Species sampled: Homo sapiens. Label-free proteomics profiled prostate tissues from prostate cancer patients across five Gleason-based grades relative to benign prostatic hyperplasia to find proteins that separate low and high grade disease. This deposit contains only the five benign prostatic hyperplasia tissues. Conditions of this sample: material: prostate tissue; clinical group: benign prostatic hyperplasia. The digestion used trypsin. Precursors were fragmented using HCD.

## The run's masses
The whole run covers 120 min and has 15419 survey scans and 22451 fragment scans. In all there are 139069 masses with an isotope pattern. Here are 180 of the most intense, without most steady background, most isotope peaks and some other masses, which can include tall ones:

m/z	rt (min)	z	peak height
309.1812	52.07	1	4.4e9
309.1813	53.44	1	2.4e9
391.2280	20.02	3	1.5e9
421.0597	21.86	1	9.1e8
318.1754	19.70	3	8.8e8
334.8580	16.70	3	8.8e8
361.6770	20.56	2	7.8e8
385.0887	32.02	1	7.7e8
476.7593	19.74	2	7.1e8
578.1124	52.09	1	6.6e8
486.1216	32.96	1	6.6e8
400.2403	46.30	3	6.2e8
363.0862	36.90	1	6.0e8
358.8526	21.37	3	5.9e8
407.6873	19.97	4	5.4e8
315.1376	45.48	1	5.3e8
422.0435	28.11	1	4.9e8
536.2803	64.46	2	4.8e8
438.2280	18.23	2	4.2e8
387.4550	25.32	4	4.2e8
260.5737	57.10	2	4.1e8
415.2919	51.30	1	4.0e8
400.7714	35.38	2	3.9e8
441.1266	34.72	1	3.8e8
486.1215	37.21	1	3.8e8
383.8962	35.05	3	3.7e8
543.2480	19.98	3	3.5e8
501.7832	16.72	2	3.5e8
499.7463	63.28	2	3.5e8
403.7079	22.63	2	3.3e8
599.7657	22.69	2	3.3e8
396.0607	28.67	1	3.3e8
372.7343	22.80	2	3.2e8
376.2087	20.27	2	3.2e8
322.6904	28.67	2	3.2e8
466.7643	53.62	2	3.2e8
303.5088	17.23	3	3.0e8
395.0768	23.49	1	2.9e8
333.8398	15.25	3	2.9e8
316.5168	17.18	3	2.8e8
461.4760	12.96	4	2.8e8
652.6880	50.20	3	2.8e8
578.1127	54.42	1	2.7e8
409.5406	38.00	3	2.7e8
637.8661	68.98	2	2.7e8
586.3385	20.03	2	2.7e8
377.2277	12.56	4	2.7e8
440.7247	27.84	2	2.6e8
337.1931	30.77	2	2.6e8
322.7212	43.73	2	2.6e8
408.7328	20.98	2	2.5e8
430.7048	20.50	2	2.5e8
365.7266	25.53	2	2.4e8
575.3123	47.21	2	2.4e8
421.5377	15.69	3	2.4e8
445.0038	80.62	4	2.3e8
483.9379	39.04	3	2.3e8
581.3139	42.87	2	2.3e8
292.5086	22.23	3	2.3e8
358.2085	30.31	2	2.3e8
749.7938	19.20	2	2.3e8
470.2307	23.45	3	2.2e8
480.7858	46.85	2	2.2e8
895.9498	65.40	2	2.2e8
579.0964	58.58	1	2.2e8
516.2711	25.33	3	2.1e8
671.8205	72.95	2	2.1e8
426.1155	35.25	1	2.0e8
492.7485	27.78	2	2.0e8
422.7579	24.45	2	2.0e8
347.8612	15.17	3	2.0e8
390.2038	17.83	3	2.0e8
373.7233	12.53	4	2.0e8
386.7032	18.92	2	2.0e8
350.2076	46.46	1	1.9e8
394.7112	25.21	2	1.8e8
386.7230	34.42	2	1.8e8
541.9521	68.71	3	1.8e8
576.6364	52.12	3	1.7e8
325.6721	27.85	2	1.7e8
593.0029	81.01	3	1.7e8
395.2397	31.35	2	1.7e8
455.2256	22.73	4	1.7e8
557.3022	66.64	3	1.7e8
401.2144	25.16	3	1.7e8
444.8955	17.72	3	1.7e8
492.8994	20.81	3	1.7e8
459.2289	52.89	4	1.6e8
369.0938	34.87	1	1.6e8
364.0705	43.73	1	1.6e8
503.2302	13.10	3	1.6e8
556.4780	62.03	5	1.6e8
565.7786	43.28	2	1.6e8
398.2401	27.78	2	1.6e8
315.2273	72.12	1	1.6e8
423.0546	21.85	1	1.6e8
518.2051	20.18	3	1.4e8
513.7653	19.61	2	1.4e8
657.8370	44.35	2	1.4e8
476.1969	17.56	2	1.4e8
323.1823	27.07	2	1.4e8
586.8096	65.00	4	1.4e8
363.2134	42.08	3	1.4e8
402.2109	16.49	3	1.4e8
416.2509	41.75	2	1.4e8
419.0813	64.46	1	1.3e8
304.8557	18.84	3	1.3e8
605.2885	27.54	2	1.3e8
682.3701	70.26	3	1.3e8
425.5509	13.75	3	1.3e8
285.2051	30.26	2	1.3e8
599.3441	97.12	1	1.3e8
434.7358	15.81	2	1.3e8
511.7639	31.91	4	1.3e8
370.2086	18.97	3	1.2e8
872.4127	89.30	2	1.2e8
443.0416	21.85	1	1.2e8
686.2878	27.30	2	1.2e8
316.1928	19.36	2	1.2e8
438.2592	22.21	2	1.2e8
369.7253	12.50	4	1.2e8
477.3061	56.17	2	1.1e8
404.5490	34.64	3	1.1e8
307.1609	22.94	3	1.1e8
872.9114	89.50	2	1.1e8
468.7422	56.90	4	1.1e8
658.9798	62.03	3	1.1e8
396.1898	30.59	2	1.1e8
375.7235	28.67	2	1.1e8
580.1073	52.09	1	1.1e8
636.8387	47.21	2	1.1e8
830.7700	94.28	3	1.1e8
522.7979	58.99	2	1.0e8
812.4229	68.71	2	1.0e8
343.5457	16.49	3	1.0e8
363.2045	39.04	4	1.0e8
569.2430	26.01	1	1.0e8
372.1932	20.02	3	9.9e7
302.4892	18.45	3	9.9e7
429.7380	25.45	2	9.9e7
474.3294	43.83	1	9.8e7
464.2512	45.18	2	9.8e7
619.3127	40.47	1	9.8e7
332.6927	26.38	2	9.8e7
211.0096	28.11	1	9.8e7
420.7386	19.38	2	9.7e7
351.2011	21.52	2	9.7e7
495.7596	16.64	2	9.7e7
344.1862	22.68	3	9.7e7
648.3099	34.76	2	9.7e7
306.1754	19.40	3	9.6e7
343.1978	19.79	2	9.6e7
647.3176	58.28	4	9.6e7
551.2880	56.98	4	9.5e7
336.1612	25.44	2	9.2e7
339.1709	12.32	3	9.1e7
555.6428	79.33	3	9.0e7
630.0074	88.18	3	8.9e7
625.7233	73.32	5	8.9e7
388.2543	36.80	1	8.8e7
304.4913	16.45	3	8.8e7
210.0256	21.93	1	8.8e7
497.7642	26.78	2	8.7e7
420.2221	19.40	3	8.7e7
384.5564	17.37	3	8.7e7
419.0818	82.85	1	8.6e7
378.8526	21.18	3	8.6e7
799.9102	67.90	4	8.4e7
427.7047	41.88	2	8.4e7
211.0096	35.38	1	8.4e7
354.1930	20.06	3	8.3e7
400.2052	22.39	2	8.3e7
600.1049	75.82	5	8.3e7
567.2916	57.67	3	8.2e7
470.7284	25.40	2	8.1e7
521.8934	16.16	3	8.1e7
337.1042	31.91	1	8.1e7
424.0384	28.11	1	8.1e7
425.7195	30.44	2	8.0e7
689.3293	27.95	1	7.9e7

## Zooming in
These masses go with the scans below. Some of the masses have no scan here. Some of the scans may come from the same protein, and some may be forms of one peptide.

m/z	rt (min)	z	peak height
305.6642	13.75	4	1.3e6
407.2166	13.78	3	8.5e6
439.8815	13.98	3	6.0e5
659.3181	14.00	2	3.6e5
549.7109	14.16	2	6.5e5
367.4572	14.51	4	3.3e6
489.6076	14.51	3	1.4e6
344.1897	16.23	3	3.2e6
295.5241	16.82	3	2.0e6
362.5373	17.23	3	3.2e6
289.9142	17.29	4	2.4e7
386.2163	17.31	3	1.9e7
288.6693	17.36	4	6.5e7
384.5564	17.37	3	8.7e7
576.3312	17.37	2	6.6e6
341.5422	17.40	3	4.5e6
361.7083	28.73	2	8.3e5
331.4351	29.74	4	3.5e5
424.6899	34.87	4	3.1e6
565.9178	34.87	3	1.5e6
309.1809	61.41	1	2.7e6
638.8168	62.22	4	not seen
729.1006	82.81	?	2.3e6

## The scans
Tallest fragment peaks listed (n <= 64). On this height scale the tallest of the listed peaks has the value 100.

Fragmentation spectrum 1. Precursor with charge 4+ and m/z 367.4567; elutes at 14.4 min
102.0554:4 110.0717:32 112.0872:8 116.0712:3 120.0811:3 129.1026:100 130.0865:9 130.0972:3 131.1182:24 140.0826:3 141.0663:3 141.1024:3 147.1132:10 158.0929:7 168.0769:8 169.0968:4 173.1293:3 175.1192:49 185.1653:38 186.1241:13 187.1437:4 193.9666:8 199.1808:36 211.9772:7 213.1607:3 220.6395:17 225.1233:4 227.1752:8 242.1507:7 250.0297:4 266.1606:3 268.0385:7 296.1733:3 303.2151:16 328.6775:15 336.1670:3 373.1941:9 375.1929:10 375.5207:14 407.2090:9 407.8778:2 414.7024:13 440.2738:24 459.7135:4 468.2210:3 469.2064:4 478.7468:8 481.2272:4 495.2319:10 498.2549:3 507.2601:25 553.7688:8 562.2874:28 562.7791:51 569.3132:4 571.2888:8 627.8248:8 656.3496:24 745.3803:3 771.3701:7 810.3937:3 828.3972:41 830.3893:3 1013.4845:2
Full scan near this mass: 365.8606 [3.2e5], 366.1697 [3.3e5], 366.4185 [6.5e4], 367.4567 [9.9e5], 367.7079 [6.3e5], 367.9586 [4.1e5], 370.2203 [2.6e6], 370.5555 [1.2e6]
Assignment: VLLQGKGDSEHKR, probability 0.99
Source protein: Myosin-9 (MYH9, P35579)
Fragment matches:
175.1192	y1
303.2151	y2
440.2738	y3
220.6395	y3^2
569.3132	y4
656.3496	y5
328.6775	y5^2
771.3701	y6
828.3972	y7
414.7024	y7^2
478.7468	y8^2
507.2601	y9^2
571.2888	y10^2
627.8248	y11^2
213.1607	b2
158.0929	y1-17
810.3937	y7-18
498.2549	y9-18^2
562.2874	y10-18^2
562.7791	y10-17^2
185.1653	a2
186.1241	int GK
199.1808	int LL-28
227.1752	int LL
242.1507	int LQ
266.1606	int HK
102.0554	imm E
110.0717	imm H
112.0872	imm R-17

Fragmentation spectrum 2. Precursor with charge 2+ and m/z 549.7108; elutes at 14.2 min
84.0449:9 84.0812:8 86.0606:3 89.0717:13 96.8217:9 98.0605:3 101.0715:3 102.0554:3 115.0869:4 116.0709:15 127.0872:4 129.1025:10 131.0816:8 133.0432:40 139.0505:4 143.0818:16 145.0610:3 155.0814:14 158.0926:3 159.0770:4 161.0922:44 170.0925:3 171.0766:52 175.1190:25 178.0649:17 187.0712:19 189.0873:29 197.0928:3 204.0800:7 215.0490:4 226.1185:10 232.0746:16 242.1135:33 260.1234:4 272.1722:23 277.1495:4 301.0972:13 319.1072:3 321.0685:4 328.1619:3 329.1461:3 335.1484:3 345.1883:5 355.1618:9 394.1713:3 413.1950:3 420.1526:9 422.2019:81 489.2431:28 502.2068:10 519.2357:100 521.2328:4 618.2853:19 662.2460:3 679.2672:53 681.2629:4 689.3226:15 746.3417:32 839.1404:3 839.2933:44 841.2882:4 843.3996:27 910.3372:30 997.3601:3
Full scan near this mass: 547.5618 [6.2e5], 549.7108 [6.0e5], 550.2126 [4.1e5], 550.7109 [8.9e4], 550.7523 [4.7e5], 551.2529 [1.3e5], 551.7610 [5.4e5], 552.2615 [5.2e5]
Assignment: TSAC(+57.02)C(+57.02)PSC(+57.02)R, probability 0.99
Source protein: von Willebrand factor (VWF, P04275)
Fragment matches:
175.1190	y1
335.1484	y2
519.2357	y4
679.2672	y5
839.2933	y6
910.3372	y7
997.3601	y8
189.0873	b2
260.1234	b3
420.1526	b4
158.0926	y1-17
502.2068	y4-17
662.2460	y5-17
171.0766	b2-18
242.1135	b3-18
161.0922	a2
131.0816	int SA-28
159.0770	int SA
204.0800	int AC(+57.02)-28
232.0746	int AC(+57.02)
301.0972	int SAC(+57.02)-18
319.1072	int SAC(+57.02)
321.0685	int C(+57.02)C(+57.02)
133.0432	imm C(cam)

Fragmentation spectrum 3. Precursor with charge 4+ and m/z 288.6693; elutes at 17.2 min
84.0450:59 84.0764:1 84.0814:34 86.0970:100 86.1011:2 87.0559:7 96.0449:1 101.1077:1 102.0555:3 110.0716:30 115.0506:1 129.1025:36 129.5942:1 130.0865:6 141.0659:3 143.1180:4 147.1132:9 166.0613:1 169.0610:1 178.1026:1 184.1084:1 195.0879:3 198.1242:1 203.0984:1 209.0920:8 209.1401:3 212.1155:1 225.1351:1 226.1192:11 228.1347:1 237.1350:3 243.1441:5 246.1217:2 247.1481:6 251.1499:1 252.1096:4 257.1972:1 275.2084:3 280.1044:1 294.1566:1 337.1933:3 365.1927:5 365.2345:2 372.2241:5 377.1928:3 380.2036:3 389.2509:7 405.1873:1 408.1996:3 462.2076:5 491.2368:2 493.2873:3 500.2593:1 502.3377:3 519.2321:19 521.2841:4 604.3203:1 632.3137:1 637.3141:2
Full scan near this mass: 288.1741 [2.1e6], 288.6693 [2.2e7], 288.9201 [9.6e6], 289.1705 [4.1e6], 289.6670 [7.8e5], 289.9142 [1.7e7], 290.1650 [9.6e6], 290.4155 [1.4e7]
Assignment: EGVHGGLINKK, probability 0.99
Source protein: Profilin-1 (PFN1, P07737)
Fragment matches:
147.1132	y1
275.2084	y2
389.2509	y3
502.3377	y4
365.2345	y7^2
129.1025	y1-18
130.0865	y1-17
257.1972	y2-18
129.5942	y2-17^2
372.2241	y3-17
169.0610	b2-18
405.1873	b4-18
203.0984	b4-18^2
462.2076	b5-18
519.2321	b6-18
632.3137	b7-18
102.0555	a1
115.0506	int GG
195.0879	int HG
209.1401	int VH-28
228.1347	int IN
237.1350	int VH
243.1441	int NK
252.1096	int HGG
294.1566	int GVH
365.1927	int HGGL
84.0450	imm E-18
84.0814	imm K-17
86.0970	imm L/I
87.0559	imm N
101.1077	imm K
110.0716	imm H

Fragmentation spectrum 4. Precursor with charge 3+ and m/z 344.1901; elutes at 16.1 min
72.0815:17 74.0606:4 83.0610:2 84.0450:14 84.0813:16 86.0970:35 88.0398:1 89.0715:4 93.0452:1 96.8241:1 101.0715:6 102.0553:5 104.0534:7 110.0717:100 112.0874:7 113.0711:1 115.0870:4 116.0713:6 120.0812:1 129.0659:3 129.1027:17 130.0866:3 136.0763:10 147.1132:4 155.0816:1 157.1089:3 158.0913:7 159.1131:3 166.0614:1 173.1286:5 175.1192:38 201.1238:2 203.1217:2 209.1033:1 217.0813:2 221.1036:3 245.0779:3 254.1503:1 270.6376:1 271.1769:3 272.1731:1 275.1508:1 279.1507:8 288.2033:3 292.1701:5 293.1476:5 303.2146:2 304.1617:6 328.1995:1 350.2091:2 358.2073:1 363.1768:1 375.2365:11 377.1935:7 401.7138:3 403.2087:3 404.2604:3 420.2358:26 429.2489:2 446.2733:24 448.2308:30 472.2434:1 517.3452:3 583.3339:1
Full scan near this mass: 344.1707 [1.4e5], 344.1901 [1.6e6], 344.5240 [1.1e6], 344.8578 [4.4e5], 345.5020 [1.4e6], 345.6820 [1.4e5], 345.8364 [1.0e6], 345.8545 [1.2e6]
Assignment: RYGAHASLR, probability 0.99
Source protein: Olfactomedin-like protein 3 (OLFML3, Q9NRN5)
Fragment matches:
175.1192	y1
288.2033	y2
375.2365	y3
446.2733	y4
583.3339	y5
292.1701	y5^2
377.1935	b3
448.2308	b4
293.1476	b5^2
157.1089	y1-18
158.0913	y1-17
271.1769	y2-17
358.2073	y3-17
429.2489	y4-17
363.1768	b7-18^2
420.2358	a4
101.0715	int GA-28
129.0659	int GA
173.1286	int SL-28
201.1238	int SL
209.1033	int AH
86.0970	imm L/I
110.0717	imm H
112.0874	imm R-17
136.0763	imm Y

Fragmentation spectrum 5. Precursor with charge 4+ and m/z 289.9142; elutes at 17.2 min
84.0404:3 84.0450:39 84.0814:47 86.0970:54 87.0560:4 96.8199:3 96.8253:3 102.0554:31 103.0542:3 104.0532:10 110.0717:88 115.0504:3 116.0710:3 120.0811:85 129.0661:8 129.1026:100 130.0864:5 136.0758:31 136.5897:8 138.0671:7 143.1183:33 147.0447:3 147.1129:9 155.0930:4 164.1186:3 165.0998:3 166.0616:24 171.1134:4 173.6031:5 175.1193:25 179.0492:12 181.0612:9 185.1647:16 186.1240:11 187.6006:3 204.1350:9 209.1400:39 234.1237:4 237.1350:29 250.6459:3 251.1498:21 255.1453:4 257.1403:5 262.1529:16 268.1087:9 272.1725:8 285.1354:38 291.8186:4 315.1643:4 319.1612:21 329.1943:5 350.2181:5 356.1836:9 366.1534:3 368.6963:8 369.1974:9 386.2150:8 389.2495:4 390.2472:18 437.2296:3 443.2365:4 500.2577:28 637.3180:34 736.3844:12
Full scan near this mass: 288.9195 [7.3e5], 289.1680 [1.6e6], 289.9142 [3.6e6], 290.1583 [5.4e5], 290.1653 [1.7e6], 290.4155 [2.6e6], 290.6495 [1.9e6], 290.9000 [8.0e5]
Assignment: AVLHVHGGGGPR, probability 0.99
Source protein: Basement membrane-specific heparan sulfate proteoglycan core protein (HSPG2, P98160)
Fragment matches:
175.1193	y1
272.1725	y2
136.5897	y2^2
329.1943	y3
165.0998	y3^2
386.2150	y4
443.2365	y5
500.2577	y6
637.3180	y7
319.1612	y7^2
736.3844	y8
368.6963	y8^2
437.2296	y9^2
291.8186	y9^3
171.1134	b2
255.1453	y2-17
143.1183	a2
350.2181	int VLH
86.0970	imm L/I
110.0717	imm H

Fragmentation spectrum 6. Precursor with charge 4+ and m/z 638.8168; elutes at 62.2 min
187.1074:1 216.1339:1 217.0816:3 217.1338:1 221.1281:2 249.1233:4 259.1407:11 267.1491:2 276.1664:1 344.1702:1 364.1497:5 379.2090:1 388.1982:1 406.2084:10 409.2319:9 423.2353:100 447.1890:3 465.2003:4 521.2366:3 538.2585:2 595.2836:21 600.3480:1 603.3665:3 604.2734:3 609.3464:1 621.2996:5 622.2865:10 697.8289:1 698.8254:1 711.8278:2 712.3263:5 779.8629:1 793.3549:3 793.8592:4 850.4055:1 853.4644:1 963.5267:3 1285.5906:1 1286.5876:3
Assignment: FFTREPQ(+0.98)DTYHYLPFSLPHR, probability 0.55
Source protein: Clusterin (CLU, P10909), if the peptide is right
Fragment matches:
409.2319	y3
609.3464	y5
853.4644	y7
1286.5876	b10
712.3263	b11^2
793.8592	b12^2
850.4055	b13^2
267.1491	a2

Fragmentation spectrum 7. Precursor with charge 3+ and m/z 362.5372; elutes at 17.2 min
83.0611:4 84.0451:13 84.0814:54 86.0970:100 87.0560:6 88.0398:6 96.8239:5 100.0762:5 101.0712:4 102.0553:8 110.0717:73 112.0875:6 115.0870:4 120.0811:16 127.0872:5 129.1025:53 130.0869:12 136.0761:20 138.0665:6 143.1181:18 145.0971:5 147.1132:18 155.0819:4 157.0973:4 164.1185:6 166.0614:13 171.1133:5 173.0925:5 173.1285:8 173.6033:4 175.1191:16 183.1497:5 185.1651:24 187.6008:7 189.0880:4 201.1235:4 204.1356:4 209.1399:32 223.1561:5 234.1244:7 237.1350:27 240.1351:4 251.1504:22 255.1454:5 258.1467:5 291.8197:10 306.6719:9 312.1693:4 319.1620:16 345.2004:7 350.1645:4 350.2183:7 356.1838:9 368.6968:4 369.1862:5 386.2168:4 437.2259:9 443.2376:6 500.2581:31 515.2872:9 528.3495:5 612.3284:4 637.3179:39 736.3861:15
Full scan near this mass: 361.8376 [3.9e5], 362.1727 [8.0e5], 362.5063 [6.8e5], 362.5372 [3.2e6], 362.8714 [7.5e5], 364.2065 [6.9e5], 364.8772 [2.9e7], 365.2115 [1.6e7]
Relative to scan 5, the neutral mass is about 71.04 Da lighter. The peaks in common include scan 5's y5, y6, y7, y7^2, y8, y8^2, y9^2 and y9^3.
Assignment: VLHVHGGGGPR, probability 0.99
Source protein: Basement membrane-specific heparan sulfate proteoglycan core protein (HSPG2, P98160)
Fragment matches:
175.1191	y1
386.2168	y4
443.2376	y5
500.2581	y6
637.3179	y7
319.1620	y7^2
736.3861	y8
368.6968	y8^2
437.2259	y9^2
291.8197	y9^3
350.2183	b3
255.1454	y2-17
312.1693	y3-17
369.1862	y4-17
185.1651	a2
127.0872	int GP-28
155.0819	int GP
209.1399	int HV-28
223.1561	int LH-28
237.1350	int HV
251.1504	int LH
86.0970	imm L/I
110.0717	imm H
112.0875	imm R-17

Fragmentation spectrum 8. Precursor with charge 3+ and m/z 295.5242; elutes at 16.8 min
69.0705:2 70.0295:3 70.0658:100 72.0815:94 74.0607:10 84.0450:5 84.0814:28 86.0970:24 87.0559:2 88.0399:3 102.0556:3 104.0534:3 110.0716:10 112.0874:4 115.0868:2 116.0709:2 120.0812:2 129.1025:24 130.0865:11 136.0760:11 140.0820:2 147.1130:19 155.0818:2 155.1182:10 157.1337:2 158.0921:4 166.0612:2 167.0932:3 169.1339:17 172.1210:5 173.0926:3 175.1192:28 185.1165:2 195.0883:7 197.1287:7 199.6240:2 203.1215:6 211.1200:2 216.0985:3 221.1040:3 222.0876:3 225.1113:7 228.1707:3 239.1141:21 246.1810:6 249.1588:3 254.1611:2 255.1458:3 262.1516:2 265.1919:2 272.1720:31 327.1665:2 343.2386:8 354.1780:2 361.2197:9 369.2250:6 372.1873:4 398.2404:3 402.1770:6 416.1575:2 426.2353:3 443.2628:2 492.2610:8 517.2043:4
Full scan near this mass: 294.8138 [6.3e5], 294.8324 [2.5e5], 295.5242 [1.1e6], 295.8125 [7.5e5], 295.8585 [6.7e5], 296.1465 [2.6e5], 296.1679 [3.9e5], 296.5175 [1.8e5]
Assignment: VKTNVPVK, probability 0.90
Source protein: RNA-binding protein Raly (RALY, Q9UKM9)
Fragment matches:
147.1130	y1
74.0607	y1^2
246.1810	y2
343.2386	y3
172.1210	y3^2
228.1707	b2
443.2628	b4
129.1025	y1-18
130.0865	y1-17
426.2353	b4-17
361.2197	b7-17^2
169.1339	int VP-28
197.1287	int VP
216.0985	int TN
70.0658	imm P
72.0815	imm V
84.0814	imm K-17
87.0559	imm N

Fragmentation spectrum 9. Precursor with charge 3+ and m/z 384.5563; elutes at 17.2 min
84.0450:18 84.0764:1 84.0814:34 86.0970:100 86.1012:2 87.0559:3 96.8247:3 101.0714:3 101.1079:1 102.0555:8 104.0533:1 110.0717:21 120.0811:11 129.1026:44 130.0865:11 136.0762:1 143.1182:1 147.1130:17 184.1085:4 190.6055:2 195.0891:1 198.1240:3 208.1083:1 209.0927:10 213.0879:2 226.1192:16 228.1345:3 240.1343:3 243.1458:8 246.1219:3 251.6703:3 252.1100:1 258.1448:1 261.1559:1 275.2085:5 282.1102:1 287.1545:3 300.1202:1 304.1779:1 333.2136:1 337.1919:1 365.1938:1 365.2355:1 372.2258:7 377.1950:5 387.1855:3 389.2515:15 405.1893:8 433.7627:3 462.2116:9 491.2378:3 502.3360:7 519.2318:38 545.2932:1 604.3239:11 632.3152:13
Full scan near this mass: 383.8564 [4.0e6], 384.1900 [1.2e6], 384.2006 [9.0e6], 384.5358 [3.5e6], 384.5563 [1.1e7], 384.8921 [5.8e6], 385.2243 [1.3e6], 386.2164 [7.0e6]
The same neutral mass as scan 3, in a different charge state and at about the same time. Recurring here: scan 3's y1, y2, y3, y4 and y7^2.
Assignment: EGVHGGLINKK, probability 0.99
Source protein: Profilin-1 (PFN1, P07737)
Fragment matches:
147.1130	y1
275.2085	y2
389.2515	y3
502.3360	y4
251.6703	y4^2
365.2355	y7^2
433.7627	y8^2
129.1026	y1-18
130.0865	y1-17
372.2258	y3-17
405.1893	b4-18
462.2116	b5-18
519.2318	b6-18
632.3152	b7-18
102.0555	a1
258.1448	a3
195.0891	int HG
228.1345	int IN
243.1458	int NK
252.1100	int HGG
365.1938	int HGGL
84.0450	imm E-18
84.0814	imm K-17
86.0970	imm L/I
87.0559	imm N
101.1079	imm K
110.0717	imm H

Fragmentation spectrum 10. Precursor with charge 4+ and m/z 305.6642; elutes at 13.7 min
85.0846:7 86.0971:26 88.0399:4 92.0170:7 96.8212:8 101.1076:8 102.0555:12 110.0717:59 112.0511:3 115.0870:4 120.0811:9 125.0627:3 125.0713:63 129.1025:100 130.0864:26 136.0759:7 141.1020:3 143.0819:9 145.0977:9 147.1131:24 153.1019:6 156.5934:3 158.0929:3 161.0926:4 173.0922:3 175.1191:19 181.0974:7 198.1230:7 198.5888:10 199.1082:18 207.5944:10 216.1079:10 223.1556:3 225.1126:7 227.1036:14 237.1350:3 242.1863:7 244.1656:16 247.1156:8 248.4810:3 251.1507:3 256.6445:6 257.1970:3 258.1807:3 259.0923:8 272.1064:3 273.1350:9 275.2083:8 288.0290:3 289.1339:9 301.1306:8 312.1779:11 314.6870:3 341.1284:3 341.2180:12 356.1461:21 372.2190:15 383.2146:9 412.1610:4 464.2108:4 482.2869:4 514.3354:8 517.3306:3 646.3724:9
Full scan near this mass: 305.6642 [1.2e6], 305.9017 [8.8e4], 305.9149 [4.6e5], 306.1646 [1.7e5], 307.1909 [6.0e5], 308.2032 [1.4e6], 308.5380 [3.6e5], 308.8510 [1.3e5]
Assignment: KC(+57.02)STPEEIKK, probability 0.99
Source protein: Destrin (DSTN, P60981)
Fragment matches:
147.1131	y1
275.2083	y2
517.3306	y4
646.3724	y5
372.2190	y6^2
248.4810	y6^3
289.1339	b2
129.1025	y1-18
130.0864	y1-17
257.1970	y2-18
258.1807	y2-17
314.6870	y5-18^2
272.1064	b2-17
464.2108	b8-18^2
101.1076	a1
86.0971	imm L/I
102.0555	imm E

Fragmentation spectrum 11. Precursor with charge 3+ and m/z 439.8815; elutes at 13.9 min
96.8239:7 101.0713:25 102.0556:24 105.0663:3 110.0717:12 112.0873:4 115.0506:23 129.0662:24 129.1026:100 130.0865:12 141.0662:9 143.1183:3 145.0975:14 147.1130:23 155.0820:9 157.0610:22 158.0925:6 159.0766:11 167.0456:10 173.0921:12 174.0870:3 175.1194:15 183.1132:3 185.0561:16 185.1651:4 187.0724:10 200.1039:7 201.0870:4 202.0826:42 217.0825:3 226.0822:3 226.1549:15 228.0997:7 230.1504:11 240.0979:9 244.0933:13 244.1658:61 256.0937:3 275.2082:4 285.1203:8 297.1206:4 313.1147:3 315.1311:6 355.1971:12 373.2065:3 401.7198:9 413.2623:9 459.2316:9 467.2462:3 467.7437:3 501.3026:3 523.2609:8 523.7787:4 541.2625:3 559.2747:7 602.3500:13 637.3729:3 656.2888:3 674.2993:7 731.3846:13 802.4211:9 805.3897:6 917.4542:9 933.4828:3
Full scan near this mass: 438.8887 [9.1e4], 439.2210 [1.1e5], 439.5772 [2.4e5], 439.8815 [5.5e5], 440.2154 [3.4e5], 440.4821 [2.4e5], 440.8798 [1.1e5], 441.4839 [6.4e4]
Assignment: SNAGADAETKEPK, probability 0.99
Source protein: Acrosomal protein KIAA1210 (KIAA1210, Q9ULL0)
Fragment matches:
147.1130	y1
244.1658	y2
373.2065	y3
501.3026	y4
602.3500	y5
731.3846	y6
802.4211	y7
401.7198	y7^2
917.4542	y8
459.2316	y8^2
523.2609	y10^2
202.0826	b2
129.1026	y1-18
130.0865	y1-17
226.1549	y2-18
355.1971	y3-18
185.0561	b2-17
256.0937	b3-17
313.1147	b4-17
174.0870	a2
200.1039	int AGA
244.0933	int GAD
315.1311	int AGAD
102.0556	imm E

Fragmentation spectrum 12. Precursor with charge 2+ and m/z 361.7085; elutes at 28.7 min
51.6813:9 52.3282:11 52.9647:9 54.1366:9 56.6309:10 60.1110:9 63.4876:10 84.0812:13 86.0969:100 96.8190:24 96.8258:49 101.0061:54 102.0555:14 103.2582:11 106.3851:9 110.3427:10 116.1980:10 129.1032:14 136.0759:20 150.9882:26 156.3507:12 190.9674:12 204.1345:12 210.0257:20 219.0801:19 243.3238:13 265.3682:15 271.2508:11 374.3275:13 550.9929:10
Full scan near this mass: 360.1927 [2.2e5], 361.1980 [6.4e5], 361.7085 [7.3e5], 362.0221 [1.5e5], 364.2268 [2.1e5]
Assignment: no peptide assigned

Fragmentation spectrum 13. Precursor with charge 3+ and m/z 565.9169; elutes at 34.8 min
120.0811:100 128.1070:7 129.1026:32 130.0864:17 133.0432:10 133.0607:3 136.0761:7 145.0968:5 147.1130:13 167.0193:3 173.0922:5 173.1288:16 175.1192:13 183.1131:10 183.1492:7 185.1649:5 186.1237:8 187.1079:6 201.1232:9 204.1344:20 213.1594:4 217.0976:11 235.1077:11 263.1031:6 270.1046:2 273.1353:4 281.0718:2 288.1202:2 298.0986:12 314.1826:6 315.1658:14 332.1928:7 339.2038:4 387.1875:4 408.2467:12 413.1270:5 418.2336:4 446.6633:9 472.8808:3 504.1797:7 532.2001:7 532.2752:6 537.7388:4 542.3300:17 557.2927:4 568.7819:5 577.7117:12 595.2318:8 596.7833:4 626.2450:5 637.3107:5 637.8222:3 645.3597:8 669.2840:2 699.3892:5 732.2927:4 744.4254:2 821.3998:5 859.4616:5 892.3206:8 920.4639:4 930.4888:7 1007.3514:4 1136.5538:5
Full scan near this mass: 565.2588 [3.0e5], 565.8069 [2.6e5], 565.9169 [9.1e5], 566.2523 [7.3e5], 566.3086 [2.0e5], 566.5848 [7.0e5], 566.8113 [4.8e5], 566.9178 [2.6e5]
Assignment: FDC(+57.02)HYC(+57.02)RDPLQGK, probability 0.99
Source protein: Four and a half LIM domains protein 1 (FHL1, Q13642)
Fragment matches:
147.1130	y1
204.1344	y2
332.1928	y3
542.3300	y5
1136.5538	y9
568.7819	y9^2
637.3107	y10^2
263.1031	b2
577.7117	b8^2
129.1026	y1-18
130.0864	y1-17
186.1237	y2-18
187.1079	y2-17
314.1826	y3-18
315.1658	y3-17
235.1077	a2
270.1046	int C(+57.02)H-28
298.0986	int C(+57.02)H
339.2038	int PLQ
413.1270	int DC(+57.02)H
595.2318	int YC(+57.02)RD
120.0811	imm F
133.0432	imm C(cam)
136.0761	imm Y
Probably mixed in: VTADVINAAEK (2+), giving b2 201.1232, b4 387.1875, y4 418.2336, y5 532.2752, y6 645.3597, y7 744.4254, y9 930.4888

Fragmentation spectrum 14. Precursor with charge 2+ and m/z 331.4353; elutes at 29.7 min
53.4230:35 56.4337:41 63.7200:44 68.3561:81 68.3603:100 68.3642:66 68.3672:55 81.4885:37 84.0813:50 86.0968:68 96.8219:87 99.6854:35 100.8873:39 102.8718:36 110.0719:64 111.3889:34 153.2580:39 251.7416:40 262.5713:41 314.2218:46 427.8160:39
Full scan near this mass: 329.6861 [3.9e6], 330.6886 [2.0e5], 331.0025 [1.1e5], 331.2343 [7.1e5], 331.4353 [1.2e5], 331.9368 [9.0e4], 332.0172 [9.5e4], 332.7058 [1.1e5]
Assignment: none found

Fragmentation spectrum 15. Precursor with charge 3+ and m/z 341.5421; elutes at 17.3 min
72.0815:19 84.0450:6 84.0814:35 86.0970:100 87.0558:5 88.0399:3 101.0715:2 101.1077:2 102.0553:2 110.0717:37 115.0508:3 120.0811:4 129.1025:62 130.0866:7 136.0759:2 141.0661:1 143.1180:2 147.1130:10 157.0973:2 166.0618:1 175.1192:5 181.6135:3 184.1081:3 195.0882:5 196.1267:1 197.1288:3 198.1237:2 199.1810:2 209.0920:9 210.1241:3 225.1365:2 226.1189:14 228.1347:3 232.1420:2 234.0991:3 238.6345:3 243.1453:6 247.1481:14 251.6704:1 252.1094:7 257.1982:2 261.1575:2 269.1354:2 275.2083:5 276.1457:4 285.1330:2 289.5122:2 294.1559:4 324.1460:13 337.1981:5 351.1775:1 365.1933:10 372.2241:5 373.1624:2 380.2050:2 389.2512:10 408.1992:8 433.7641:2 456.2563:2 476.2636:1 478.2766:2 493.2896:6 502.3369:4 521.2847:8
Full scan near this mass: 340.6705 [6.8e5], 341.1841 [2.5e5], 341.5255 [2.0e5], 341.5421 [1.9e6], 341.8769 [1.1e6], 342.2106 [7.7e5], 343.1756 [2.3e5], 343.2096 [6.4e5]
Against scan 9, the neutral mass is about 129.04 Da lighter. The two peak together, so the shorter may have broken off the longer in the ion source. The peaks in common include that scan's y1, y2, y3, y4, y4^2 and y8^2.
Assignment: GVHGGLINKK, probability 0.99
Source protein: Profilin-1 (PFN1, P07737)
Fragment matches:
147.1130	y1
275.2083	y2
389.2512	y3
502.3369	y4
251.6704	y4^2
433.7641	y8^2
289.5122	y8^3
157.0973	b2
294.1559	b3
351.1775	b4
408.1992	b5
521.2847	b6
130.0866	y1-17
257.1982	y2-18
372.2241	y3-17
276.1457	b3-18
129.1025	a2
380.2050	a5
493.2896	a6
115.0508	int GG
195.0882	int HG
228.1347	int IN
243.1453	int NK
252.1094	int HGG
365.1933	int HGGL
72.0815	imm V
84.0814	imm K-17
86.0970	imm L/I
87.0558	imm N
101.1077	imm K
110.0717	imm H

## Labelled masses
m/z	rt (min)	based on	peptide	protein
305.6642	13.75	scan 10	KC(+57.02)STPEEIKK	DSTN
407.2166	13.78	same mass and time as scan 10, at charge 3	KC(+57.02)STPEEIKK	DSTN
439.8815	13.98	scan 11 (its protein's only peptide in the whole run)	SNAGADAETKEPK	KIAA1210 (rests on one peptide)
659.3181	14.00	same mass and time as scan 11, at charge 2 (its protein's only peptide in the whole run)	SNAGADAETKEPK	KIAA1210 (rests on one peptide)
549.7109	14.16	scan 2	TSAC(+57.02)C(+57.02)PSC(+57.02)R	VWF
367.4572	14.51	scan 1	VLLQGKGDSEHKR	MYH9
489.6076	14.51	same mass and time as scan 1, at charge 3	VLLQGKGDSEHKR	MYH9
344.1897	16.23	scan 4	RYGAHASLR	OLFML3
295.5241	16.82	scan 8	VKTNVPVK	RALY
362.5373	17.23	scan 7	VLHVHGGGGPR	HSPG2
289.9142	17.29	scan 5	AVLHVHGGGGPR	HSPG2
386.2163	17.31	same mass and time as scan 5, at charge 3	AVLHVHGGGGPR	HSPG2
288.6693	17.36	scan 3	EGVHGGLINKK	PFN1
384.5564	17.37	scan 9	EGVHGGLINKK	PFN1
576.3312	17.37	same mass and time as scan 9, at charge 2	EGVHGGLINKK	PFN1
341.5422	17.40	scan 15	GVHGGLINKK	PFN1
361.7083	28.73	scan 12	unknown	-
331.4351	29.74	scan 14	unknown	-
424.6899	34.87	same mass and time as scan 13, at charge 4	FDC(+57.02)HYC(+57.02)RDPLQGK	FHL1
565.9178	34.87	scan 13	FDC(+57.02)HYC(+57.02)RDPLQGK	FHL1
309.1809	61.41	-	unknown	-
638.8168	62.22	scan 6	FFTREPQ(+0.98)DTYHYLPFSLPHR (uncertain)	CLU, if the peptide is right
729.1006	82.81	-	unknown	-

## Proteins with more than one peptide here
- Scans 3, 9 and 15: 2 peptides of Profilin-1 (PFN1, P07737). These scans cover residues 117-127 of its 140 residues.
- Scans 5 and 7: 2 peptides of Basement membrane-specific heparan sulfate proteoglycan core protein (HSPG2, P98160). These scans cover residues 1946-1957 of its 4391 residues.